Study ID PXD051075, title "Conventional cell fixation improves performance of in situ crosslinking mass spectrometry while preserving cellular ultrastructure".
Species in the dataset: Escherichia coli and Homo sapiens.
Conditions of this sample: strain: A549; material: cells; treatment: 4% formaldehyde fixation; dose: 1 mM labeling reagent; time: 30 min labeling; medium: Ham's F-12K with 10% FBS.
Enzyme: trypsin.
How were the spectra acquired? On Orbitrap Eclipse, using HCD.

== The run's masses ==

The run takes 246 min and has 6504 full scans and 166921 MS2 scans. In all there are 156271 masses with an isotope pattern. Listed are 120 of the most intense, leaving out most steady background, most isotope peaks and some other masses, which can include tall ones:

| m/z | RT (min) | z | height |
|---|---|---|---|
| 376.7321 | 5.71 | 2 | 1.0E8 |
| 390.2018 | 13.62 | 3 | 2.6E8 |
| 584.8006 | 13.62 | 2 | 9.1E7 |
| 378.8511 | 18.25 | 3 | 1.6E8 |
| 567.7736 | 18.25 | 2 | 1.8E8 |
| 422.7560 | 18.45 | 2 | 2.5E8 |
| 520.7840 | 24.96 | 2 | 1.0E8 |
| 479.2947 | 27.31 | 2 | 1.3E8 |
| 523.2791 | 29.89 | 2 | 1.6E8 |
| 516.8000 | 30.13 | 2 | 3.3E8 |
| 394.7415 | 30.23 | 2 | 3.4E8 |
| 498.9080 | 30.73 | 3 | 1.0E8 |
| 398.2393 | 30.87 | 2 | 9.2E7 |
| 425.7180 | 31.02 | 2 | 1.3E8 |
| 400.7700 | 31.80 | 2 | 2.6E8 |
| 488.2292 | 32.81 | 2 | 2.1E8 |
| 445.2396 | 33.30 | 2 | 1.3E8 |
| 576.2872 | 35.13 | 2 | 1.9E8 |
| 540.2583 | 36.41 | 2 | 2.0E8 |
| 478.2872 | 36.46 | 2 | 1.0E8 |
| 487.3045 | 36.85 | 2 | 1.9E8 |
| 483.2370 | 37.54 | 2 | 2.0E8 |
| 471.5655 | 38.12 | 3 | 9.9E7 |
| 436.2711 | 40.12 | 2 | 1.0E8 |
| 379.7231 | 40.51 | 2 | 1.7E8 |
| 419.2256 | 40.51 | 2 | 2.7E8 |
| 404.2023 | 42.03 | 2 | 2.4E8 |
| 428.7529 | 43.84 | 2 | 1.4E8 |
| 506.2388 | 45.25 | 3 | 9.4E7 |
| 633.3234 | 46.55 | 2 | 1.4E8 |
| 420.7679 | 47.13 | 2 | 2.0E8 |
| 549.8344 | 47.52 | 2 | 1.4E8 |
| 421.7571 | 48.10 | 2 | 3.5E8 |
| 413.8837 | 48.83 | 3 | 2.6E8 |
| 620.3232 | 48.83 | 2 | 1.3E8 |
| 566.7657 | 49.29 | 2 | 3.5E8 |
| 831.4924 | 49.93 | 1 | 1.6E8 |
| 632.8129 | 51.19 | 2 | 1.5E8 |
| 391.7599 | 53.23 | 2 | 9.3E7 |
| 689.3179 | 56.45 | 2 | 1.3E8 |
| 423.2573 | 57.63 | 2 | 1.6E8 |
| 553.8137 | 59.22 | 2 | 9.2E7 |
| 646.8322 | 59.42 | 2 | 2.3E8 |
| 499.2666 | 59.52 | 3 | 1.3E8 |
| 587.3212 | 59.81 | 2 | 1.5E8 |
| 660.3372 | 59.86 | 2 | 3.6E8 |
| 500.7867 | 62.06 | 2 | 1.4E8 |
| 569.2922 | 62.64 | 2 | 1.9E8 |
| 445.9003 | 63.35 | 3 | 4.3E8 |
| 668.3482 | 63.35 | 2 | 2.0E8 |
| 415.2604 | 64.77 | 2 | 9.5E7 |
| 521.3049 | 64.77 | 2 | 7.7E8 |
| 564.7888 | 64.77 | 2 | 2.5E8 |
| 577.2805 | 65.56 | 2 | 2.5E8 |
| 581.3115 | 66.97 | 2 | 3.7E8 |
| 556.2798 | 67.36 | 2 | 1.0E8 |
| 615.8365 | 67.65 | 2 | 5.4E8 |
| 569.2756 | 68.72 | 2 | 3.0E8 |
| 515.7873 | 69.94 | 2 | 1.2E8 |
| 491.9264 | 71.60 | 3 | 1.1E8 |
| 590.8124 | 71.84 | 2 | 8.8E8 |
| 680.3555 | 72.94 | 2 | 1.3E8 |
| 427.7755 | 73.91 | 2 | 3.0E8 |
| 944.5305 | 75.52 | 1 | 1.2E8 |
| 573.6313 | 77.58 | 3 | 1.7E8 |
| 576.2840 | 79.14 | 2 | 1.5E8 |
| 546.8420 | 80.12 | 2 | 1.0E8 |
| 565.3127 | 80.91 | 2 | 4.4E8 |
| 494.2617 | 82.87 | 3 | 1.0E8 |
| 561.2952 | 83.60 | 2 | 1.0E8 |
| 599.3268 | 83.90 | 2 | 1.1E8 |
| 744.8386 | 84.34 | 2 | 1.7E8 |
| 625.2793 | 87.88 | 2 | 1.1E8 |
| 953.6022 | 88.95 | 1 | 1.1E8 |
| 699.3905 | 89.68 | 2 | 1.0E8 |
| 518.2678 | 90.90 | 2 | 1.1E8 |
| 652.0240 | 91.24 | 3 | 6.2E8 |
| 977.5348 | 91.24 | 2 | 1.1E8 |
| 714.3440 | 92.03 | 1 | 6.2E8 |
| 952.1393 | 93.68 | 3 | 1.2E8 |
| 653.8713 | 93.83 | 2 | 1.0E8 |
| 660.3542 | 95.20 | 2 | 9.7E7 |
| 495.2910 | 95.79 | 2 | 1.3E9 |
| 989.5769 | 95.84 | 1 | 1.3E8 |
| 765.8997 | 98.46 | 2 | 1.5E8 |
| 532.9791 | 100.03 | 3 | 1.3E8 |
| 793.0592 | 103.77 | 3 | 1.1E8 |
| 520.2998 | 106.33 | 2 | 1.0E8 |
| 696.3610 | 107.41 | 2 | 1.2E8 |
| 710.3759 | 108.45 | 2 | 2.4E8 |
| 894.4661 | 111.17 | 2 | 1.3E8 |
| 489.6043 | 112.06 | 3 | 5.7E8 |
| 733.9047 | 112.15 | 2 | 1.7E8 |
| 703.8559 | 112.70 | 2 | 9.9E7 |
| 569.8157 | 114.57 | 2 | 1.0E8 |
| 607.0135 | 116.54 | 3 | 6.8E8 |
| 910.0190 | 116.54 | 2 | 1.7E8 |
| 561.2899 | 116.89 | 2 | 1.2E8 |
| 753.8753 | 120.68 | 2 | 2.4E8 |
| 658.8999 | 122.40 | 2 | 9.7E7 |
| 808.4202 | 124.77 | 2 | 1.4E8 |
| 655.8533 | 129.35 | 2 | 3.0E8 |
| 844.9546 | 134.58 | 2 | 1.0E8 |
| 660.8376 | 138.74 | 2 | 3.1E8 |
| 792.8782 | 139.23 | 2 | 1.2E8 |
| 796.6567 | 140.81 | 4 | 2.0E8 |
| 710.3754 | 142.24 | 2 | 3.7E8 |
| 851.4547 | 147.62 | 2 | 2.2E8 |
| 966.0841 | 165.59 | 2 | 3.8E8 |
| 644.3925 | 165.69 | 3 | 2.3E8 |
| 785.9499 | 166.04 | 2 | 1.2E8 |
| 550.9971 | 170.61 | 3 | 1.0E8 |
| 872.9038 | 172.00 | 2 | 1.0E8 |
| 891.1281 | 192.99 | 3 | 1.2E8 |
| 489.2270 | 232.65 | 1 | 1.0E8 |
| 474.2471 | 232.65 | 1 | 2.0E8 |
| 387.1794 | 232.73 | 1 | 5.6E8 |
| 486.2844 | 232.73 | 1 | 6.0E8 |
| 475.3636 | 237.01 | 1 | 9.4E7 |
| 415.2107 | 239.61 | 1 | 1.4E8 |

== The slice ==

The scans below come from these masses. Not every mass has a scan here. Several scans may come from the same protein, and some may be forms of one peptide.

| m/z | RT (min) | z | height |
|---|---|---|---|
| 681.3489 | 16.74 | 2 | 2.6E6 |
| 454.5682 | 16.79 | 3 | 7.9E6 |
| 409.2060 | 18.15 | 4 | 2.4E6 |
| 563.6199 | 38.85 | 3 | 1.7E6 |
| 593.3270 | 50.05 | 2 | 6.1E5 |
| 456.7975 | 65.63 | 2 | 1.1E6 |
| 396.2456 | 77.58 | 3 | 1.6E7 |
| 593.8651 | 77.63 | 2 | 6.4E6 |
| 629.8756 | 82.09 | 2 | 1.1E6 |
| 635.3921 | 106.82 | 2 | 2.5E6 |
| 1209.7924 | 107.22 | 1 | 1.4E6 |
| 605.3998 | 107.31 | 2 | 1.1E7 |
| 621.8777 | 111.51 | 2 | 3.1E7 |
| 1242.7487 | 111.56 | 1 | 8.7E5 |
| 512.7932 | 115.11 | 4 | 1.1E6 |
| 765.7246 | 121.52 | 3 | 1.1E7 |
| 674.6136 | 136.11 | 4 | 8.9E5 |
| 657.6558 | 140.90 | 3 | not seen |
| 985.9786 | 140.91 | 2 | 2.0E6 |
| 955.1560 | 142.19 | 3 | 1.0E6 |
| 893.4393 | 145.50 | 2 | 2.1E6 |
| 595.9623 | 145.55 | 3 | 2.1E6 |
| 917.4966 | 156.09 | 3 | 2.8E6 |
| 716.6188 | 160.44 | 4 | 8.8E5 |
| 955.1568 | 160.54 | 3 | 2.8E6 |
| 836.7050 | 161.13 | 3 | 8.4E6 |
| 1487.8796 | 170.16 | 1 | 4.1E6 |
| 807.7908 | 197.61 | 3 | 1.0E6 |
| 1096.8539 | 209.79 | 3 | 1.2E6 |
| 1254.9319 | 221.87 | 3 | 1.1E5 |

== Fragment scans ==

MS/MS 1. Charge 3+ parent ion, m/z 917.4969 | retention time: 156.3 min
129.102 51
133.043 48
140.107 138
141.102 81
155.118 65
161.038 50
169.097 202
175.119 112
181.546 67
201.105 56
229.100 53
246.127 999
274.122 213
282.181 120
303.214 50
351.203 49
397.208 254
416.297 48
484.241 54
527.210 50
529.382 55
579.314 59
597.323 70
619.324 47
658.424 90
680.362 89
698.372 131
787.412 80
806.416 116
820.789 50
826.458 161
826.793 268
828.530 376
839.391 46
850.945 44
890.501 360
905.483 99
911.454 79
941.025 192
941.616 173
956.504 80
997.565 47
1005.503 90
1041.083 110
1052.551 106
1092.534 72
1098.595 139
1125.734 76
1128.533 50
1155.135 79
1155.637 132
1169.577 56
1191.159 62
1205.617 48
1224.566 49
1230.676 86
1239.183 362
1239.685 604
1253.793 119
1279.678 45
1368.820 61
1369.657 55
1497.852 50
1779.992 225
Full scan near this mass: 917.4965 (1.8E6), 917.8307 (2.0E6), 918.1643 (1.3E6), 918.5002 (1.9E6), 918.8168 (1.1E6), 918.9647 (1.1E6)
Explained peaks: a2 (246.127) | y22^2 isotope (1239.685) | y7 (828.530) | y22^2 (1239.183) | y15^2 (890.501) | y22^3 isotope (826.793) | int. PALD (397.208) | y15 (1779.992) | b2 (274.122) | int. PA (169.097) | y16^2 (941.025) | y8 (941.616) | y22^3 (826.458) | y19^2 (1098.595) | y20^2 isotope (1155.637) | int. IPA (282.181) | y10 (1253.793) | y1 (175.119) | y18^2 (1041.083) | y5 (658.424) | y22-NH3^2 (1230.676) | int. PA-CO (141.102) | y20^2 (1155.135) | y9 (1125.734) | int. PALDSL (597.323) | y11 (1368.820) | y4 (529.382) | int. PALDS (484.241) | y2 (303.214) | y12 (1497.852) | int. PANED (527.210) | a1 (133.043) | y3 (416.297) | y17^2 (997.565) | b23-H2O^2 (1279.678)
ID: C(cam)IPALDSLTPANEDQK(prop)IGIEIIKR - 90%

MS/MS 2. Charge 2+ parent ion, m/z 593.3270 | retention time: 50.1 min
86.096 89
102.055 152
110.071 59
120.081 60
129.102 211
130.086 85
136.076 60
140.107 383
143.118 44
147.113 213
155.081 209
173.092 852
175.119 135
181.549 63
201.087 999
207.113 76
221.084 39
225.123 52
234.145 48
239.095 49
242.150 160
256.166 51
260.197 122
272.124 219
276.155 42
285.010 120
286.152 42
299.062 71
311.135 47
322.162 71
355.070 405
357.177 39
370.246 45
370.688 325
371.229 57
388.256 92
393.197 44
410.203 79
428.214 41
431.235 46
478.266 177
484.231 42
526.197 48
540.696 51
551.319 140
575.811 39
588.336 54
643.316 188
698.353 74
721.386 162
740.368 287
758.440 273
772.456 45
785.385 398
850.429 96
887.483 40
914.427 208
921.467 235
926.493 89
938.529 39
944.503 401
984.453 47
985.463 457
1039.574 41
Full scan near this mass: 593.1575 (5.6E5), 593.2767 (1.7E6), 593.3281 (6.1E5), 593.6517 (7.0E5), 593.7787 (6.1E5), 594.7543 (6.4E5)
Explained peaks: y8 (944.503) | y1 (147.113) | y1-H2O (129.102) | b2 (242.150) | Imm-E (102.055) | y8-H2O (926.493) | Imm-L/I (86.096) | y1-NH3 (130.086) | y3-H2O (371.229) | y5 (588.336) | b2-NH3 (225.123) | y6 (772.456) | y2 (276.155) | y7 (887.483)
ID: GK(prop)GDK(prop)AQIEK - 40%

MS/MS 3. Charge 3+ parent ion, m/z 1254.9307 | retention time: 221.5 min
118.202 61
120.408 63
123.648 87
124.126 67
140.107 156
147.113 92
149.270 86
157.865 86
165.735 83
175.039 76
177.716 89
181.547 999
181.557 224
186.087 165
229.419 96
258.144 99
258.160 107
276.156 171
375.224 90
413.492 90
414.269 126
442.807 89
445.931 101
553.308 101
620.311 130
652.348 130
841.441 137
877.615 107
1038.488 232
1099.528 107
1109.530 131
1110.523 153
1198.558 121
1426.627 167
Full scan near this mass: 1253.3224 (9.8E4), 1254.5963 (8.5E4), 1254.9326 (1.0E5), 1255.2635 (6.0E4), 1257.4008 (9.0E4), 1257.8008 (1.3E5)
Explained peaks: y9 (1038.488) | y2 (276.156) | y13 (1426.627) | b2 (186.087) | b9 (841.441) | y10 (1109.530) | y5 (620.311) | y2-H2O (258.144) | y1 (147.113) | y3 (375.224)
ID: NAGVEGSLIVEK(prop)IMQSSSEVGYDAMAGDFVNMVEK selected as M+2 - 40%

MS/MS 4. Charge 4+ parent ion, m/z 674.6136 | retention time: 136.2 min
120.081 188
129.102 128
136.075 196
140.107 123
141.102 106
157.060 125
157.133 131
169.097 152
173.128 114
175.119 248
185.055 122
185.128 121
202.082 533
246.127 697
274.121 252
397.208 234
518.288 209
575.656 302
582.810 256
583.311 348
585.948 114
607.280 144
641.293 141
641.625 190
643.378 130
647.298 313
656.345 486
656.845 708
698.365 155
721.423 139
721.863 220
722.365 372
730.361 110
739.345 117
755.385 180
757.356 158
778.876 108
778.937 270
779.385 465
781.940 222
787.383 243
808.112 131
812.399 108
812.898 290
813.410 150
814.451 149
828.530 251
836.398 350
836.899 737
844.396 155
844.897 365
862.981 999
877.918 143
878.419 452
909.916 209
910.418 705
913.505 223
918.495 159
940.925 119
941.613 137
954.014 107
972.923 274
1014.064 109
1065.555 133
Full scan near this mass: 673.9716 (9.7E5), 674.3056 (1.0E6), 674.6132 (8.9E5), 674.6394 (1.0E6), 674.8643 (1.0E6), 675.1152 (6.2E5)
Compared with scan 1, this peptide measures about 55.04 Da lighter. Shared peaks include scan 1's b2, y1, y7 and y8. Shifted by that mass, divided by the ion's charge: scan 1's y15^2 to 862.981, y16^2 to 913.505, y22^3 to 808.112.
Explained peaks: y15^2 (862.981) | a2 (246.127) | y15^3 (575.656) | y13^2 (778.937) | b2 (274.121) | y7 (828.530) | y1 (175.119) | int. PALD (397.208) | y16^2 (913.505) | b7 (757.356) | y14^2 (814.451) | b16^2 (877.918) | y12^2 (721.423) | y8 (941.613) | y22^3 (808.112) | b7-H2O (739.345)
ID: C(cam)IPALDSLTPAN(deam)EDQKIGIEIIKR - 90%

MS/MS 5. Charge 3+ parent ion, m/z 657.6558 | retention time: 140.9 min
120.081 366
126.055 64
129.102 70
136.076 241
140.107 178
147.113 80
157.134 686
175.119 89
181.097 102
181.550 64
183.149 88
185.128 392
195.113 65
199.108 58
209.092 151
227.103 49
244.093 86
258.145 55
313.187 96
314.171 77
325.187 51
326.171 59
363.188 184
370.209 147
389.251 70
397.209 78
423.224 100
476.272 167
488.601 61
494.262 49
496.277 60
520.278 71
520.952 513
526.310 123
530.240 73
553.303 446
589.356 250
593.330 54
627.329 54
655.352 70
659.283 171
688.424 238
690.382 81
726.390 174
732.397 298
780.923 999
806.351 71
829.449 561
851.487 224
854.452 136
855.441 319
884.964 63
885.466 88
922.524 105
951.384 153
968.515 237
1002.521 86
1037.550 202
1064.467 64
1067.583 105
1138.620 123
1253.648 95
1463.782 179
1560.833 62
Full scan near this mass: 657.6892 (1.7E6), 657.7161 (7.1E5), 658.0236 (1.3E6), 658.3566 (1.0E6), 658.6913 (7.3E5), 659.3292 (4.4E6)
Explained peaks: Imm-F (120.081) | y5 (589.356) | Imm-Y (136.076) | y6 (688.424) | y7 (851.487) | y9 (1037.550) | y3 (363.188) | b5 (659.283) | y4 (476.272) | b3 (370.209) | y8 (922.524) | y1 (147.113) | b4 (530.240) | b6 (806.351) | y1-H2O (129.102) | y2-H2O (258.145)
ID: GQK(prop)C(cam)EFQDAYVLLSEK - 90%

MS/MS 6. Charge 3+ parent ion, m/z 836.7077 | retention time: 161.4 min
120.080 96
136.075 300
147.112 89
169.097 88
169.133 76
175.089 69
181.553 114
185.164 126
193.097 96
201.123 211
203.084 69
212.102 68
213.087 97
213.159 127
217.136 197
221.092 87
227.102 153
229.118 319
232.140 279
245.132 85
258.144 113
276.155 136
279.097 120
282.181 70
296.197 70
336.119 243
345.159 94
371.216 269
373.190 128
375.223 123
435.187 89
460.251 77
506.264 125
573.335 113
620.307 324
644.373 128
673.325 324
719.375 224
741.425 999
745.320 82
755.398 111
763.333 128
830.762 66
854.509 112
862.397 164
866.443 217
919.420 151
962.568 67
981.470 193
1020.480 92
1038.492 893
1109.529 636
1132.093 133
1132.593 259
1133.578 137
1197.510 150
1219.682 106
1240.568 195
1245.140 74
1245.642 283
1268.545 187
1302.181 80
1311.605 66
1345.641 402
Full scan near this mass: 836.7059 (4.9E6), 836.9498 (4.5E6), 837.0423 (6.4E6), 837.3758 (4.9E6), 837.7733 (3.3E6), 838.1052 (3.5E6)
Explained peaks: y9 (1038.492) | y10 (1109.529) | y5 (620.307) | int. EV (229.118) | Imm-Y (136.075) | int. GYD (336.119) | y6 (719.375) | y7 (866.443) | int. EV-CO (201.123) | a2 (217.136) | y11 (1240.568) | y8 (981.470) | b12 (1268.545) | b8 (862.397) | b9 (919.420) | b11 (1197.510) | y2 (276.155) | b3 (373.190) | b7 (763.333) | y4 (506.264) | y3 (375.223) | int. YD (279.097) | y2-H2O (258.144) | int. GY-CO (193.097) | Imm-F (120.080) | int. VNM (345.159) | y9-H2O (1020.480) | int. VGYD (435.187) | y1 (147.112) | int. GY (221.092) | b2 (245.132) | b7-H2O (745.320) | int. AM (203.084) | int. AM-CO (175.089) | y12 (1311.605)
ID: IMQSSSEVGYDAMAGDFVNMVEK - 99%
Probably mixed in: VLLSLEHGLWAPNLHFHSPNPEIPALLDGR (4+), giving b2 (213.159) | y2 (232.140) | y4 (460.251) | y5 (573.335) | y6 (644.373) | y7 (741.425) | y8 (854.509) | b9 (962.568) | b11 (1219.682)

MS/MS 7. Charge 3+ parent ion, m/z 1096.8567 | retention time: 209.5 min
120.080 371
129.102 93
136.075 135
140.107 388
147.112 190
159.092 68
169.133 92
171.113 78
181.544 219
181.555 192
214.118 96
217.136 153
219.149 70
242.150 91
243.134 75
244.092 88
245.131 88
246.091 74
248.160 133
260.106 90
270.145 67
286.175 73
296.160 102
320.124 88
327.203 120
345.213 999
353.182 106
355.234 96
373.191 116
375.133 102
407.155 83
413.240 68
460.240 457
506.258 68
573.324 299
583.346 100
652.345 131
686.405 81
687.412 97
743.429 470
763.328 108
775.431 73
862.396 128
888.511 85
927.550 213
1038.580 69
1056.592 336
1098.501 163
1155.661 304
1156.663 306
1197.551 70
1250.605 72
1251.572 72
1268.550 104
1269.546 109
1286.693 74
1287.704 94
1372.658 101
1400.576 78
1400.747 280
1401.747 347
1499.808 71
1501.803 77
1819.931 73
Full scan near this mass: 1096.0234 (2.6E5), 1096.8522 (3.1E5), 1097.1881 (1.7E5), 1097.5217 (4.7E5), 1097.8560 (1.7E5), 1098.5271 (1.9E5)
Relative to scan 6, this peptide measures about 780.45 Da heavier. Shared peaks include scan 6's b2, b3, b7, b8, b12 and y1. Shifted by that mass: that scan's y2 to 1056.592 (y9 here), y3 to 1155.661 (y10 here), y4 to 1286.693 (y11 here), y5 to 1400.747 (y12 here), y6 to 1499.808 (y13 here).
Explained peaks: y3 (345.213) | y7 (743.429) | y4 (460.240) | Imm-F (120.080) | y12 isotope (1401.747) | y9 (1056.592) | y10 isotope (1156.663) | y10 (1155.661) | y5 (573.324) | y12 (1400.747) | y8 (927.550) | y1 (147.112) | a2 (217.136) | Imm-Y (136.075) | y2 (248.160) | b8 (862.396) | y3-H2O (327.203) | b3 (373.191) | b12 isotope (1269.546) | b7 (763.328) | b12 (1268.550) | int. MAGD (375.133) | int. K(prop)GI (355.234) | int. VN (214.118) | y11 isotope (1287.704) | y1-H2O (129.102) | int. K(prop)G (242.150) | int. MQ (260.106) | int. AGD (244.092) | int. GDF (320.124) | b2 (245.131) | int. GYDA (407.155) | y6 (686.405) | int. GI (171.113) | y11 (1286.693) | int. NM (246.091) | y13 (1499.808) | y9-H2O (1038.580) | int. VEK(prop) (413.240)
ID: IMQSSSEVGYDAMAGDFVNMVEK(prop)GIIDPTK - 90%

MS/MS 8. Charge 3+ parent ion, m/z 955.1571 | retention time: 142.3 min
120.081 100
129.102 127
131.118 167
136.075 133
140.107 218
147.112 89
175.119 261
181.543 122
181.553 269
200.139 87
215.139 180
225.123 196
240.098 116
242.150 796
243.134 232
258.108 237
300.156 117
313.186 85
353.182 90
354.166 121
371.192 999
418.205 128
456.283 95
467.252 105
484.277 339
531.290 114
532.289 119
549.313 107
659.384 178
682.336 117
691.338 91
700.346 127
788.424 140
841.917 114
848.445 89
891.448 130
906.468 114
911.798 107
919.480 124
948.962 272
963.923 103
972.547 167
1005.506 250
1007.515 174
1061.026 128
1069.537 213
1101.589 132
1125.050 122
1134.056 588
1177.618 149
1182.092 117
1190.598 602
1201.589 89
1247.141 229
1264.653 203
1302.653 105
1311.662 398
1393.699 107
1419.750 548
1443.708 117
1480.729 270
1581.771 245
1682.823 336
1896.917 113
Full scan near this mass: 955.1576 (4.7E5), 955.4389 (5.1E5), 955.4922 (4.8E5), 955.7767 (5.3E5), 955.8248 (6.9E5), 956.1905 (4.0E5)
Explained peaks: b3 (371.192) | b2 (242.150) | y19^2 (1190.598) | y18^2 (1134.056) | y21^2 (1311.662) | b4 (484.277) | y13 (1682.823) | y15^2 (948.962) | y11 (1480.729) | y1 (175.119) | y16^2 (1005.506) | y12 (1581.771) | int. QE (258.108) | int. EI (243.134) | y20^2 (1247.141) | y17^2 (1069.537) | y9 (1264.653) | b2-NH3 (225.123) | int. EI-CO (215.139) | y5 (659.384) | y7 (972.547) | y6 (788.424) | Imm-Y (136.075) | y8 (1101.589) | y14^2 (891.448) | y3 (418.205) | y17-NH3^2 (1061.026) | y18-H2O^2 (1125.050) | b3-NH3 (354.166) | y19-NH3^2 (1182.092) | int. QE-H2O (240.098) | y4 (531.290) | y13^2 (841.917) | y15 (1896.917) | y10 (1393.699) | y21-H2O^2 (1302.653) | b4-NH3 (467.252) | a4 (456.283) | b3-H2O (353.182)
ID: IQEIIEQLDVTTSEYEK(prop)EKLNER - 90%

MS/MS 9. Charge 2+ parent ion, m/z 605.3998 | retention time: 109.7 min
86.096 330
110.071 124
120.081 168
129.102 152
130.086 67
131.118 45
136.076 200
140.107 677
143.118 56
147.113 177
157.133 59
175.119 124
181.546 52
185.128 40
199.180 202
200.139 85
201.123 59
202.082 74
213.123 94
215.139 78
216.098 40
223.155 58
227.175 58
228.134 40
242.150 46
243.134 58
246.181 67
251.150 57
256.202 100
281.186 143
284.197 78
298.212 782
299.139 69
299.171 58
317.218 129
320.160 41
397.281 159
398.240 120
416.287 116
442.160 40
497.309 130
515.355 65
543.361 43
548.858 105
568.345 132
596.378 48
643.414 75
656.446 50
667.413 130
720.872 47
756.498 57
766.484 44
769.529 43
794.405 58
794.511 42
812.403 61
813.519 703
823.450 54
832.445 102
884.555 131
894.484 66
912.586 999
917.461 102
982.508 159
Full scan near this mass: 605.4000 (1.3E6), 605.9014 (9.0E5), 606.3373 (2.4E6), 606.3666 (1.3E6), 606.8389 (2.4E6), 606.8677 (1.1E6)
Explained peaks: y9 (912.586) | b2 (298.212) | y8 (813.519) | Imm-L/I (86.096) | y1 (147.113) | b3 (397.281) | y1-H2O (129.102) | b2-NH3 (281.186) | y3 (317.218) | int. VGLQ (398.240) | y4 (416.287) | y10^2 (548.858) | int. QV-CO (200.139) | b5^2 (284.197) | y6 (643.414) | y1-NH3 (130.086) | y2 (246.181) | y5 (515.355) | int. GLQ (299.171) | y7 (756.498) | int. LQ (242.150) | b7 (794.511) | int. QV (228.134)
ID: LK(prop)VGLQVVAVK - 90%

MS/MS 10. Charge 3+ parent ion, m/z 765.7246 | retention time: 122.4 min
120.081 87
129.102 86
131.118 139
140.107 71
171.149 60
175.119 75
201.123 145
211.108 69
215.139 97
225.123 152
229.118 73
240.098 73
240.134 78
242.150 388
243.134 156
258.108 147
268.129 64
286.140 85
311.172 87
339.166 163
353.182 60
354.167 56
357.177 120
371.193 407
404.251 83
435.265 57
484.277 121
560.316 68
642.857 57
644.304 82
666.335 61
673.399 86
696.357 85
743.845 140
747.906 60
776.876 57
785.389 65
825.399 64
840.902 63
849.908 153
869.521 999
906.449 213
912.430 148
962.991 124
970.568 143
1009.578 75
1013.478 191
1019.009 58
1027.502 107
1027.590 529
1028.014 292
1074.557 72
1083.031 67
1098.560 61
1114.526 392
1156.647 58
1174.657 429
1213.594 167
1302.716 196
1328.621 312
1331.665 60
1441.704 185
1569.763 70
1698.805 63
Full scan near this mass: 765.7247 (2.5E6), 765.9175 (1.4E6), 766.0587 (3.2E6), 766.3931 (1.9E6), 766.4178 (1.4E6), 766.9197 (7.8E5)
Compared with scan 8, this peptide measures about 568.30 Da lighter. Shared peaks include scan 8's b2, b3 and b4. Shifted by that mass: that scan's y7 to 404.251 (y3 here), y9 to 696.357 (y5 here), y10 to 825.399 (y6 here), y11 to 912.430 (y7 here), y12 to 1013.478 (y8 here).
Explained peaks: b3 (371.193) | y9 (1114.526) | b2 (242.150) | y11 (1328.621) | y15^2 (906.449) | y8 (1013.478) | y12 (1441.704) | y10 (1213.594) | int. EI (243.134) | y14^2 (849.908) | b2-NH3 (225.123) | y7 (912.430) | int. QE (258.108) | int. VT (201.123) | y16^2 (962.991) | b4 (484.277) | int. EI-CO (215.139) | y1-H2O (129.102) | y5 (696.357) | y3 (404.251) | int. QE-H2O (240.098) | y13 (1569.763) | y18-NH3^2 (1083.031) | y13^2 (785.389) | y6 (825.399) | y14-H2O^2 (840.902) | y14 (1698.805) | b3-H2O (353.182) | y13-NH3^2 (776.876) | b3-NH3 (354.167)
ID: IQEIIEQLDVTTSEYEKEK - 99%
Probably mixed in: EVGAFGTPVINLGTR (2+), giving y1 (175.119) | b2 (229.118) | b3 (286.140) | b4 (357.177) | y5 (560.316) | y6 (673.399) | y8 (869.521) | y9 (970.568) | y10 (1027.590) | y11 (1174.657) | y13 (1302.716)

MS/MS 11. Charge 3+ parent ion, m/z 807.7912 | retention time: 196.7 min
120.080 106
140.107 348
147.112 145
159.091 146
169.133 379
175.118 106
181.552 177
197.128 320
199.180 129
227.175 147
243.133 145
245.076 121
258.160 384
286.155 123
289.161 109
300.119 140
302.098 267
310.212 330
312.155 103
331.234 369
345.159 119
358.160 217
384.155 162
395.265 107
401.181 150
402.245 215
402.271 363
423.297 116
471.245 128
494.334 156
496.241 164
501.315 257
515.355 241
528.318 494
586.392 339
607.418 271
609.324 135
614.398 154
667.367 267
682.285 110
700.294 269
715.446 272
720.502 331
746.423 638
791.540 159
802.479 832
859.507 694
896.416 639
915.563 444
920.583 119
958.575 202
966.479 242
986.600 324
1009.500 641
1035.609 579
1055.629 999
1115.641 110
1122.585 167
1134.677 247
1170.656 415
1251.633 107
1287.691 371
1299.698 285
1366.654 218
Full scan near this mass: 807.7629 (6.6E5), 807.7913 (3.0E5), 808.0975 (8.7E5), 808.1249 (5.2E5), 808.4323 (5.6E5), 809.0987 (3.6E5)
Explained peaks: y7 (802.479) | y21^3 (746.423) | b9 (1035.609) | y8 (915.563) | y12 (1287.691) | b6 (720.502) | int. PLV (310.212) | y9 (986.600) | y6 (715.446) | b5 (607.418) | int. DGE (302.098) | y4 (501.315) | b10 (1134.677) | y3 (402.245) | b7 (791.540) | b4 (494.334) | y5 (614.398) | b8 (920.583) | int. PLVI (423.297) | y10 (1115.641) | y2 (289.161) | b3 (395.265) | y1 (175.118)
ID: K(prop)PLVIIAEDVDGEALSTLVLNR - 65%; (prop)-KPLVIIAEDVDGEALSTLVLNR - 20%

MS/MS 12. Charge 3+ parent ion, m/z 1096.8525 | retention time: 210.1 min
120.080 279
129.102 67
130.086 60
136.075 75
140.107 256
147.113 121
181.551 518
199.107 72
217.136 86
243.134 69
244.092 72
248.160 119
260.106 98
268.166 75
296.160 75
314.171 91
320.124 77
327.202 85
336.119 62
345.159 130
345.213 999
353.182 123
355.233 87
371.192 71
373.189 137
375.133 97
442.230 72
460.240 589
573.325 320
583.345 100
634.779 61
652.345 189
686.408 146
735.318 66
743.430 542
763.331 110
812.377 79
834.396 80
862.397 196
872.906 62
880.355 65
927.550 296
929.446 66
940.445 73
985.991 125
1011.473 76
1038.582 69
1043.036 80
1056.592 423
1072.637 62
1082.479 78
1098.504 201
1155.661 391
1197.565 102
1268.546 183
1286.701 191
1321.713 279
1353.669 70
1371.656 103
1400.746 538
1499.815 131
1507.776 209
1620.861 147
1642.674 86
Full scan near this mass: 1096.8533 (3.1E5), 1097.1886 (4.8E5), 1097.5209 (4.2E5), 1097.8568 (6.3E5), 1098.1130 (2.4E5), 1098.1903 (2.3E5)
Same precursor as scan 7. Recurring here: that scan's y6, y7, y8, y9, y10, y11, y12 and y13.
Explained peaks: y3 (345.213) | y4 (460.240) | y7 (743.430) | y12 (1400.746) | y9 (1056.592) | y10 (1155.661) | y5 (573.325) | y8 (927.550) | Imm-F (120.080) | b8 (862.397) | y11 (1286.701) | b12 (1268.546) | y6 (686.408) | b3 (373.189) | y13 (1499.815) | int. VNM (345.159) | int. EK(prop)G-H2O (353.182) | y1 (147.113) | y2 (248.160) | b7 (763.331) | y25^2 (1371.656) | int. MQ (260.106) | int. MAGD (375.133) | int. EK(prop) (314.171) | int. K(prop)GI (355.233) | a2 (217.136) | b16 (1642.674) | y3-H2O (327.202) | a8 (834.396) | b10 (1082.479) | int. GDF (320.124) | int. EK(prop)-H2O (296.160) | Imm-Y (136.075) | int. PT (199.107) | y4-H2O (442.230) | int. AGD (244.092) | int. EK(prop)G (371.192) | y9-H2O (1038.582) | y1-H2O (129.102) | int. GYD (336.119) | y1-NH3 (130.086)
ID: IMQSSSEVGYDAMAGDFVNMVEK(prop)GIIDPTK - 90%

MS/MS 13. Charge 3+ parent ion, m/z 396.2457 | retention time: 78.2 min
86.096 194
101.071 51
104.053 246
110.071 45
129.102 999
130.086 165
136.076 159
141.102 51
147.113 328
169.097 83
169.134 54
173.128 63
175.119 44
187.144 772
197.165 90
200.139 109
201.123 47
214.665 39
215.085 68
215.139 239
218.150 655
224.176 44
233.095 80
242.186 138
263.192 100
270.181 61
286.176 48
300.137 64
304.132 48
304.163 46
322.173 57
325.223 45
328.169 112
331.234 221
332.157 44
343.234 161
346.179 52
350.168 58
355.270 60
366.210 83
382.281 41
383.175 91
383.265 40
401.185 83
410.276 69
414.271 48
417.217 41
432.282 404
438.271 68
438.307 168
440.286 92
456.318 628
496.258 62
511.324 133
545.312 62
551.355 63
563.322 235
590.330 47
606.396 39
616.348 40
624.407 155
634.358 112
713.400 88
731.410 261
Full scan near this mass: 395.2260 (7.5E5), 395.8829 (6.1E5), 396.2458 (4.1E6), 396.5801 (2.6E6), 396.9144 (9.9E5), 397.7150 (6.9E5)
Explained peaks: y1-H2O (129.102) | a2 (187.144) | y2 (218.150) | b4 (456.318) | y4 (432.282) | y1 (147.113) | y7 (731.410) | Imm-M (104.053) | b2 (215.139) | y5 (563.322) | y3 (331.234) | Imm-L/I (86.096) | b4-H2O (438.307) | y1-NH3 (130.086) | b3 (343.234) | b6 (624.407) | int. LK (242.186) | int. MTI-H2O (328.169) | y6 (634.358) | y2-H2O (200.139) | y7-H2O (713.400) | int. PA (169.097) | y7^2 (366.210) | int. PAMT (401.185) | int. MT (233.095) | int. KIPA (410.276) | int. MT-H2O (215.085) | int. PAM (300.137) | y5-H2O (545.312) | int. LKI (355.270) | int. MTI (346.179) | int. PA-CO (141.102) | int. TIA (286.176) | y4-H2O (414.271) | int. AMT (304.132) | y2-NH3 (201.123) | b3-H2O (325.223) | int. AMTI (417.217) | y6-H2O (616.348) | b6-H2O (606.396)
ID: TLKIPAMTIAK - 99%

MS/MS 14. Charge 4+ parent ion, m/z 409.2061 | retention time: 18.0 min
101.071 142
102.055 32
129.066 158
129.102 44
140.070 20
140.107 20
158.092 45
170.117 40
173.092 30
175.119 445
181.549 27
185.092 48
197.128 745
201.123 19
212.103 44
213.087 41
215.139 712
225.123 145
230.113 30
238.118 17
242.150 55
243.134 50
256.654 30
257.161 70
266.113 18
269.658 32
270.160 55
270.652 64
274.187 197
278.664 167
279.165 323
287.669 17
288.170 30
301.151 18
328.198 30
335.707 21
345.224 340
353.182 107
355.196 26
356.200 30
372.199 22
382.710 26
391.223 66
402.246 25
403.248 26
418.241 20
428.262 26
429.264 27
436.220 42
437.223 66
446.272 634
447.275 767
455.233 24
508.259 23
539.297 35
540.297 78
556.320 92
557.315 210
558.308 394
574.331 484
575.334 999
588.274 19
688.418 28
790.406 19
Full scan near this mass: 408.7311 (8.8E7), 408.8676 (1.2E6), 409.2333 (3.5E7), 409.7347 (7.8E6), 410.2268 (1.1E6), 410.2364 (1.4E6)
Explained peaks: y4 (446.272) | y1 (175.119) | y3 (345.224) | Imm-Q (101.071) | y1-NH3 (158.092) | y3-NH3 (328.198) | y4-H2O (428.262)
ID: SGQC(cam)SC(cam)RPRVTGLR - 35%

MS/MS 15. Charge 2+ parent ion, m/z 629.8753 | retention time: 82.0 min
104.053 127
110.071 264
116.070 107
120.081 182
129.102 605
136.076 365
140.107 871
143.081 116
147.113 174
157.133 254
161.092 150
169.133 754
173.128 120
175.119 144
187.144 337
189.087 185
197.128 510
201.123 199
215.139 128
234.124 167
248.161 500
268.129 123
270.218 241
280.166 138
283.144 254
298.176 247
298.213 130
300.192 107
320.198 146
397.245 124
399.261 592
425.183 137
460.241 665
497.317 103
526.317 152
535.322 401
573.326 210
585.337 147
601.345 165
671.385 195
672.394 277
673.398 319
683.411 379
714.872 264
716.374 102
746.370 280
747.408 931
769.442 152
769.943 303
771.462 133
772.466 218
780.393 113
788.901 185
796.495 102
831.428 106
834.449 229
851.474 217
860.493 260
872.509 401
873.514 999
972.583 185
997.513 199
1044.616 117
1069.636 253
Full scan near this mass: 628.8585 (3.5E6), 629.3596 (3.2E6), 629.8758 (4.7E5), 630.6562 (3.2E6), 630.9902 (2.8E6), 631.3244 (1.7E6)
Explained peaks: y7 (747.408) | y1-H2O (129.102) | b3 (399.261) | b2-H2O (197.128) | y7-CH4SO (683.411) | a2 (187.144) | y8 (860.493) | y2-NH3 (201.123) | y1 (147.113) | b2 (215.139) | Imm-M (104.053) | y9 (1044.616) | y8-CH4SO (796.495)
ID: TLK(prop)IPAM(ox)TIAK - 40%

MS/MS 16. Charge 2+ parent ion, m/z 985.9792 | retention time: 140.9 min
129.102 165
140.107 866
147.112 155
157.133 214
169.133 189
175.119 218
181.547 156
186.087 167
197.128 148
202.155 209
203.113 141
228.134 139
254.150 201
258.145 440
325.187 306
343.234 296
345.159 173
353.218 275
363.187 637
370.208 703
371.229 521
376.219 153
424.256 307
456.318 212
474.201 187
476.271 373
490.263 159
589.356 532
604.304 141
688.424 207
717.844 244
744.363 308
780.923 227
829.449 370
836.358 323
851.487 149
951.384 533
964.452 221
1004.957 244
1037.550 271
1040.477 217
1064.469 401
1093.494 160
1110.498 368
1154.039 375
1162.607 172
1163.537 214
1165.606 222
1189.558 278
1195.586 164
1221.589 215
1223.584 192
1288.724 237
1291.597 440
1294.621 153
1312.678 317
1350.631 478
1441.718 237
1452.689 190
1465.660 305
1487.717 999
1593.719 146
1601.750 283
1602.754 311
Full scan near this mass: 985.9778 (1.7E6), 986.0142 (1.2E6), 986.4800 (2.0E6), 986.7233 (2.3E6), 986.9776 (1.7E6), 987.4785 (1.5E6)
The same neutral mass as scan 5, in a different charge state and at about the same time. Shared peaks include scan 5's b3, y1, y3, y4, y5, y6, y7 and y9.
Explained peaks: b3 (370.208) | y3 (363.187) | y5 (589.356) | y2-H2O (258.145) | y4 (476.271) | y11 (1312.678) | y13 isotope (1602.754) | y13 (1601.750) | y9 (1037.550) | y12 (1441.718) | y10 (1165.606) | y6 (688.424) | int. K(prop)C(cam)E (474.201) | b2 (186.087) | y1-H2O (129.102) | y1 (147.112) | y7 (851.487)
ID: GQK(prop)C(cam)EFQDAYVLLSEK - 90%

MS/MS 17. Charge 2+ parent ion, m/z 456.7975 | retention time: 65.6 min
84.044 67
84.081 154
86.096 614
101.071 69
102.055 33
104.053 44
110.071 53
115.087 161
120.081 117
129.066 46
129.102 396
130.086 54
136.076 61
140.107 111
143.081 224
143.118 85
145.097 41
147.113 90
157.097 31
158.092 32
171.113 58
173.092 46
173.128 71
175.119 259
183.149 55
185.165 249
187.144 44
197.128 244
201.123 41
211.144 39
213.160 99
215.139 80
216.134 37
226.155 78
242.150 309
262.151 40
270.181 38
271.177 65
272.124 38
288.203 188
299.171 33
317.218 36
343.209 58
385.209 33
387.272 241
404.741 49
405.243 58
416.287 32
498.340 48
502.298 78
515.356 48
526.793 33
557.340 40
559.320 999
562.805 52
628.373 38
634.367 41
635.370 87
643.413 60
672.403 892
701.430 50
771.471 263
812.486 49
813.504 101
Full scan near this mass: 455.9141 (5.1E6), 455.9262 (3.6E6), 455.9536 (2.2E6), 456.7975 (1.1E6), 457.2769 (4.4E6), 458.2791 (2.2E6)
Compared with scan 9, this peptide measures about 297.20 Da lighter. Recurring here: that scan's y1, y3, y4, y5 and y6.
Explained peaks: Imm-L/I (86.096) | a2 (129.102) | Imm-K-NH3 (84.081) | y1 (147.113) | Imm-Q (101.071) | Imm-Q-NH3 (84.044) | y6 (643.413) | y1-NH3 (130.086) | y5 (515.356) | b3 (270.181) | y3 (317.218) | y4 (416.287) | b2 (157.097)
ID: VGLQVVAVK - 99%

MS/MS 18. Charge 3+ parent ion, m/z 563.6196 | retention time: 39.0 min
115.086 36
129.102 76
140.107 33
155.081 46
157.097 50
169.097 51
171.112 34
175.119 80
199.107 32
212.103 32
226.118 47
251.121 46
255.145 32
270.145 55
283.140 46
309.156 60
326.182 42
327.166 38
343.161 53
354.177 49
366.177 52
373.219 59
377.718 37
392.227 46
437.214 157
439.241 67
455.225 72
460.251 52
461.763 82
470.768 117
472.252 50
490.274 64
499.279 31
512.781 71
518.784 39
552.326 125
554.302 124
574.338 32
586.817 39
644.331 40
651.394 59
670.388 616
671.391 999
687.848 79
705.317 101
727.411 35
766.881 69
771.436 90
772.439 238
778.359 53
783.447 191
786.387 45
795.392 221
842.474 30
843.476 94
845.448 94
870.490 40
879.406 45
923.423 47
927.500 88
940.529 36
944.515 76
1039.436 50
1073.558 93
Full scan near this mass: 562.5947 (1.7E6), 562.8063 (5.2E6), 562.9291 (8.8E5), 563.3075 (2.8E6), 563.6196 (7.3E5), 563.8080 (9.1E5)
Explained peaks: y14^2 (795.392) | y6 (845.448) | y8 (1073.558) | y1 (175.119) | y11^2 (687.848) | y7 (944.515) | a2 (129.102) | y13^2 (766.881) | b2 (157.097) | y14-H2O^2 (786.387) | y10^2 (644.331) | y9^2 (586.817)
ID: VGGTSDVEVNEK(prop)KDR - 50%; VGGTSDVEVNEKK(prop)DR - 35%

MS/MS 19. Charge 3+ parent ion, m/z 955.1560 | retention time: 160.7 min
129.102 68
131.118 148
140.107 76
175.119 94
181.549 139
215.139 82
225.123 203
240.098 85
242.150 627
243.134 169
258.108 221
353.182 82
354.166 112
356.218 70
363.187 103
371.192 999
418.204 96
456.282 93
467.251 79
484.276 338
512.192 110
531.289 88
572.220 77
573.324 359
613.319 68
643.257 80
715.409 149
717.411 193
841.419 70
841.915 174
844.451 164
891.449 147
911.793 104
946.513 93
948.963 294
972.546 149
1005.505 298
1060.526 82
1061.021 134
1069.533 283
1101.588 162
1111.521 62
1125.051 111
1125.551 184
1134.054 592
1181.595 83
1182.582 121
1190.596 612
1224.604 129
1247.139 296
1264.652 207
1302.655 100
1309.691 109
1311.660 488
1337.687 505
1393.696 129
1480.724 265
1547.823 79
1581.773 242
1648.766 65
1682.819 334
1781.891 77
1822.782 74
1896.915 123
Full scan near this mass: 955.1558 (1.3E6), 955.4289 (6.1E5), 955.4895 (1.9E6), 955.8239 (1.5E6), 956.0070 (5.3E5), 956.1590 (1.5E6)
Same precursor as scan 8, but 18 min later. A modification may sit on another residue here, which would move the fragments between the two sites. The peaks in common include that scan's y15, y15^2, y16^2, y17^2, y18^2, y19^2, y20^2 and y21^2.
Explained peaks: b3 (371.192) | b2 (242.150) | y19^2 (1190.596) | y18^2 (1134.054) | y21^2 (1311.660) | b4 (484.276) | y13 (1682.819) | y16^2 (1005.505) | y20^2 (1247.139) | y15^2 (948.963) | y17^2 (1069.533) | y11 (1480.724) | y12 (1581.773) | int. QE (258.108) | y9 (1264.652) | b2-NH3 (225.123) | y18-NH3^2 (1125.551) | y13^2 (841.915) | int. EI (243.134) | y6 (844.451) | y8 (1101.588) | y7 (972.546) | y5 (715.409) | y14^2 (891.449) | y17-NH3^2 (1061.021) | y10 (1393.696) | y15 (1896.915) | b3-NH3 (354.166) | y18-H2O^2 (1125.051) | y21-H2O^2 (1302.655) | y3 (418.204) | y1 (175.119) | a4 (456.282) | y4 (531.289) | int. QE-H2O (240.098) | y19-H2O^2 (1181.595) | b3-H2O (353.182) | int. EI-CO (215.139) | y17-H2O^2 (1060.526) | b4-NH3 (467.251) | y14 (1781.891) | int. EII (356.218)
ID: IQEIIEQLDVTTSEYEKEK(prop)LNER - 90%

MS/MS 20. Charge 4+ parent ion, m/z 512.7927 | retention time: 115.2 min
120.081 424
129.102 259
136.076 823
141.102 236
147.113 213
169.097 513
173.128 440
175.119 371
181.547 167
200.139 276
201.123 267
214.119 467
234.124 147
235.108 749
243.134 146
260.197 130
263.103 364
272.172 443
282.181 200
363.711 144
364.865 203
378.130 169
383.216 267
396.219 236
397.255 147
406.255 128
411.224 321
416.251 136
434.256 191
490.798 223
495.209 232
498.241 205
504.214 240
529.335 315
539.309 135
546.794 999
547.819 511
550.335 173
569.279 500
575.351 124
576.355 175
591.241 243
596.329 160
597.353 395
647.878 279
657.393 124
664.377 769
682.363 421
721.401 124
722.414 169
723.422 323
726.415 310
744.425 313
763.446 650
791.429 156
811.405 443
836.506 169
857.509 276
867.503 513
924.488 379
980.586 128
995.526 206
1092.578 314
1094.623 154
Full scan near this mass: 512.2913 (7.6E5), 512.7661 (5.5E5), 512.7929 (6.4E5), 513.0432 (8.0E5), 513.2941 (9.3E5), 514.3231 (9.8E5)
Explained peaks: y10^2 (546.794) | y5 (569.279) | y7 (811.405) | y6 (682.363) | y8 (924.488) | y1 (175.119) | int. PALE (411.224) | b5 (529.335) | y10 (1092.578) | b7 (744.425) | b7-H2O (726.415) | b8 (857.509) | y3 (383.216) | y9 (995.526) | y4 (498.241) | y10^3 (364.865) | int. PAL (282.181) | y11^2 (596.329) | b7-H2O^2 (363.711) | b4 (416.251) | b6 (657.393)
ID: KISSIQSIVPALEIAN(deam)AHR - 99%

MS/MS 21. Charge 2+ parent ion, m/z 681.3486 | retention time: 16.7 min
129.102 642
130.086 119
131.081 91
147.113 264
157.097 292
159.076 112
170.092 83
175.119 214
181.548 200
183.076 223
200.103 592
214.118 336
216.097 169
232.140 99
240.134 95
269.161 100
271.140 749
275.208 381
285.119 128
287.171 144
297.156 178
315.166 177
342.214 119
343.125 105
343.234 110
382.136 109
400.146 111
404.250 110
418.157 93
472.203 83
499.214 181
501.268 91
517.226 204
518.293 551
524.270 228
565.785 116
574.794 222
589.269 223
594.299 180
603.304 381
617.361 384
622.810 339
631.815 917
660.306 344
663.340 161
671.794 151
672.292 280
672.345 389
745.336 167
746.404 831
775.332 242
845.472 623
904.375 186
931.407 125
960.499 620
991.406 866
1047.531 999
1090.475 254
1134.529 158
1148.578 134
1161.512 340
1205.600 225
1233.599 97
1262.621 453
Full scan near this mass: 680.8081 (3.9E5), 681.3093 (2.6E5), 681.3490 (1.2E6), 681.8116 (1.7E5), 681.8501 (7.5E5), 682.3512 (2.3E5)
Explained peaks: y9 (1047.531) | y12^2 (631.815) | y6 (746.404) | a2 (129.102) | y7 (845.472) | y8 (960.499) | y4 (518.293) | y12 (1262.621) | prec-H2O^2 (672.345) | y5 (617.361) | y2 (275.208) | y11^2 (603.304) | y12-H2O^2 (622.810) | b3 (214.118) | b2 (157.097) | y1 (147.113) | y9^2 (524.270) | y11 (1205.600) | y10^2 (574.794) | b6 (517.226) | b6-H2O (499.214) | y11-H2O^2 (594.299) | b4-H2O (297.156) | b4 (315.166) | int. GGT (216.097) | b8 (745.336) | a4 (287.171) | y10 (1148.578) | y1-NH3 (130.086) | y10-H2O^2 (565.785) | int. GT (159.076) | y3 (404.250) | y4-NH3 (501.268) | int. GT-CO (131.081) | int. EVNE (472.203)
ID: VGGTSDVEVNEKK - 99%
Probably mixed in: AQAVSEDAGGNEGR (2+), giving y1 (175.119) | b2 (200.103) | y2 (232.140) | b3 (271.140) | y6 (589.269) | y7 (660.306) | y8 (775.332) | y9 (904.375) | y10 (991.406) | y11 (1090.475) | y12 (1161.512)

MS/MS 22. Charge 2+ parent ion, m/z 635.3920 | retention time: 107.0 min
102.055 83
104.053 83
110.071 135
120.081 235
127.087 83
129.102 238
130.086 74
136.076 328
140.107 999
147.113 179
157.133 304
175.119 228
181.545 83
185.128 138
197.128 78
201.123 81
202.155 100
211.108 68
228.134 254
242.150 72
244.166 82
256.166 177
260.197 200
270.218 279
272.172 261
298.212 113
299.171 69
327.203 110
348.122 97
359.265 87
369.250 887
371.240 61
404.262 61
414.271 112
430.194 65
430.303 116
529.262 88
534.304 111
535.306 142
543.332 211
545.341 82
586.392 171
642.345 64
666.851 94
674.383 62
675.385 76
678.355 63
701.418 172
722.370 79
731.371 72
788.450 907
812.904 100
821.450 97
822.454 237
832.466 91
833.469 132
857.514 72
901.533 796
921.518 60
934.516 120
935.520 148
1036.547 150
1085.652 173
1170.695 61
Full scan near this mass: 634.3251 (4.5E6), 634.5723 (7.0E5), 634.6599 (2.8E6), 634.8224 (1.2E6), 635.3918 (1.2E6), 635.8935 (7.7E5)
Explained peaks: y8 (788.450) | b3 (369.250) | y9 (901.533) | a2 (157.133) | int. GVA (228.134) | y1-H2O (129.102) | y10^2 (543.332) | y2 (260.197) | y1 (147.113) | y10 (1085.652) | y7 (701.418) | y6 (586.392) | b2 (185.128) | y4 (430.303) | int. GVAV (327.203) | y3 (359.265) | y1-NH3 (130.086)
ID: LAK(prop)LSDGVAVLK - 90%

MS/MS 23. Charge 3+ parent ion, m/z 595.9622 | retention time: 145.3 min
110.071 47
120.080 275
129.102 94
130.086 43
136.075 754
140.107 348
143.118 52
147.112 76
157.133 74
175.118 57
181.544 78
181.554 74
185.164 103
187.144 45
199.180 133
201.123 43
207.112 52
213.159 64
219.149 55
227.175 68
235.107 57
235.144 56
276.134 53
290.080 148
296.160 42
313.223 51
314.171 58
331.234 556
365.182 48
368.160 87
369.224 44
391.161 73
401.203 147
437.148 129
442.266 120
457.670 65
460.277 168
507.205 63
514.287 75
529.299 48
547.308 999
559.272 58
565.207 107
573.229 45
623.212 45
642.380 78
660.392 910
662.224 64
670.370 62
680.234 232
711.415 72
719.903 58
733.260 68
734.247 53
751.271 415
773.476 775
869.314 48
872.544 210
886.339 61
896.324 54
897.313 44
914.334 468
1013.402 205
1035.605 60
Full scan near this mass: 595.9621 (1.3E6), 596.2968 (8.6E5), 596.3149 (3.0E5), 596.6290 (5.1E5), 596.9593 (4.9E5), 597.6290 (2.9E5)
Explained peaks: y4 (547.308) | y5 (660.392) | y6 (773.476) | Imm-Y (136.075) | y2 (331.234) | b7 (914.334) | b6 (751.271) | Imm-F (120.080) | b5 (680.234) | y7 (872.544) | b8 (1013.402) | y3 (460.277) | b2 (290.080) | int. SEK(prop) (401.203) | int. LL-CO (199.180) | b3 (437.148) | y3-H2O (442.266) | b4 (565.207) | int. VL-CO (185.164) | y1-H2O (129.102) | y5-H2O (642.380) | y1 (147.112) | int. LSEK(prop) (514.287) | int. FQD (391.161) | int. LL (227.175) | b6-H2O (733.260) | b5-H2O (662.224) | int. VL (213.159) | a7 (886.339) | y8 (1035.605) | int. EK(prop) (314.171) | int. AY (235.107) | b7-H2O (896.324) | int. FQ (276.134) | b6-NH3 (734.247) | int. AY-CO (207.112) | y2-H2O (313.223) | y4-H2O (529.299) | b7-NH3 (897.313) | int. LS (201.123) | y1-NH3 (130.086) | int. EK(prop)-H2O (296.160)
ID: C(cam)EFQDAYVLLSEK(prop)K - 90%

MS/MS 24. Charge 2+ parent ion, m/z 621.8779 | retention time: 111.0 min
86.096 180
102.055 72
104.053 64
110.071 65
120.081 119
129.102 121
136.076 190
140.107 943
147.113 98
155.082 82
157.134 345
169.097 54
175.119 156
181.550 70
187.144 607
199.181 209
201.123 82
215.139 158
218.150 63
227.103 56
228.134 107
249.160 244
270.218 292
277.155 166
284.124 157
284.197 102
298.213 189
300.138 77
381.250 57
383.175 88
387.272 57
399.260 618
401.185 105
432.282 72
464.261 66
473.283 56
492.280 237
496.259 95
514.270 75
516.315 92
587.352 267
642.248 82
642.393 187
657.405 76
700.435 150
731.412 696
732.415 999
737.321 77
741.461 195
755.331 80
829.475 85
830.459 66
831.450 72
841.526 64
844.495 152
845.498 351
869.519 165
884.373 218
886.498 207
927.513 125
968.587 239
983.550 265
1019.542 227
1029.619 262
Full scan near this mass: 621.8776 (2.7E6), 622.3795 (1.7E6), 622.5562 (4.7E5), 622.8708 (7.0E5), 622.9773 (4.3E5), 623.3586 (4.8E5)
Against scan 13, the neutral mass is about 56.03 Da heavier. Recurring here: that scan's b2, y1, y2, y4 and y7. Moved by the same mass: scan 13's b3 to 399.260.
Explained peaks: y7 (731.412) | b3 (399.260) | a2 (187.144) | Imm-L/I (86.096) | b2 (215.139) | y8 (844.495) | y1-H2O (129.102) | int. PAMT (401.185) | y1 (147.113) | y2-NH3 (201.123) | int. PAM (300.138) | int. PAMTI (514.270) | y4 (432.282) | Imm-M (104.053) | y2 (218.150) | b3-H2O (381.250)
ID: TLK(prop)IPAMTIAK - 90%

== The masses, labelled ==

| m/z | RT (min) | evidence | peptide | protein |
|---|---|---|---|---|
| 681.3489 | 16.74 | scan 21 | VGGTSDVEVNEKK | HSPD1 |
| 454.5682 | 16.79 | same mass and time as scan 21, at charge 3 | VGGTSDVEVNEKK | HSPD1 |
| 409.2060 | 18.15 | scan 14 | SGQC(cam)SC(cam)RPRVTGLR (only a guess) | - |
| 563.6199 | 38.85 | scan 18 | VGGTSDVEVNEK(prop)KDR (site uncertain) | HSPD1 |
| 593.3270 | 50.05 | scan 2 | GK(prop)GDK(prop)AQIEK (only a guess) | HSPD1, if the peptide is right |
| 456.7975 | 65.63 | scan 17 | VGLQVVAVK | HSPD1 |
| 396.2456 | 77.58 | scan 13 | TLKIPAMTIAK | HSPD1 |
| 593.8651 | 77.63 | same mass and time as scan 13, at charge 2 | TLKIPAMTIAK | HSPD1 |
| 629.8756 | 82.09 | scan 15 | TLK(prop)IPAM(ox)TIAK (only a guess) | HSPD1, if the peptide is right |
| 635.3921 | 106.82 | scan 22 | LAK(prop)LSDGVAVLK | HSPD1 |
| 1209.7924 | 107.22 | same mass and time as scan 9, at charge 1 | LK(prop)VGLQVVAVK | HSPD1 |
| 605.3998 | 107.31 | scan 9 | LK(prop)VGLQVVAVK | HSPD1 |
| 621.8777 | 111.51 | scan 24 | TLK(prop)IPAMTIAK | HSPD1 |
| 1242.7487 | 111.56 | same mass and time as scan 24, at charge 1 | TLK(prop)IPAMTIAK | HSPD1 |
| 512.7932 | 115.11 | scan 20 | KISSIQSIVPALEIAN(deam)AHR | HSPD1 |
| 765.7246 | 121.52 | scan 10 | IQEIIEQLDVTTSEYEKEK | HSPD1 |
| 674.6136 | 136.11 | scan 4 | C(cam)IPALDSLTPAN(deam)EDQKIGIEIIKR | HSPD1 |
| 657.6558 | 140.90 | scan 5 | GQK(prop)C(cam)EFQDAYVLLSEK | HSPD1 |
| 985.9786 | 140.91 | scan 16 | GQK(prop)C(cam)EFQDAYVLLSEK | HSPD1 |
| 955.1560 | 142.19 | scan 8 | IQEIIEQLDVTTSEYEK(prop)EKLNER | HSPD1 |
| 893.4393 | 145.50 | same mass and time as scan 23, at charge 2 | C(cam)EFQDAYVLLSEK(prop)K | HSPD1 |
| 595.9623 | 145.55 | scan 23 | C(cam)EFQDAYVLLSEK(prop)K | HSPD1 |
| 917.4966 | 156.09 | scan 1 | C(cam)IPALDSLTPANEDQK(prop)IGIEIIKR | HSPD1 |
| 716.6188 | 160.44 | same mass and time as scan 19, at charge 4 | IQEIIEQLDVTTSEYEKEK(prop)LNER | HSPD1 |
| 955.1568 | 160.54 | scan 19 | IQEIIEQLDVTTSEYEKEK(prop)LNER | HSPD1 |
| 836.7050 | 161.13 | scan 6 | IMQSSSEVGYDAMAGDFVNMVEK | HSPD1 |
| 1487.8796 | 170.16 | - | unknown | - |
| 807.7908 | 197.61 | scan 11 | K(prop)PLVIIAEDVDGEALSTLVLNR (site uncertain) | HSPD1 |
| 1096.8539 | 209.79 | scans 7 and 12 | IMQSSSEVGYDAMAGDFVNMVEK(prop)GIIDPTK | HSPD1 |
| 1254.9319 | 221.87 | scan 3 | NAGVEGSLIVEK(prop)IMQSSSEVGYDAMAGDFVNMVEK selected as M+2 (only a guess) | HSPD1, if the peptide is right |

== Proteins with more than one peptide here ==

- Scans 1, 4, 5, 6, 7, 8, 9, 10, 11, 12, 13, 16, 17, 18, 19, 20, 21, 22, 23 and 24: 15 peptides of 60 kDa heat shock protein, mitochondrial (HSPD1, P10809). These scans cover residues 234-301, 371-420, 447-481 and 494-523 of its 573 residues. Scans 2, 3 and 15 may belong here too.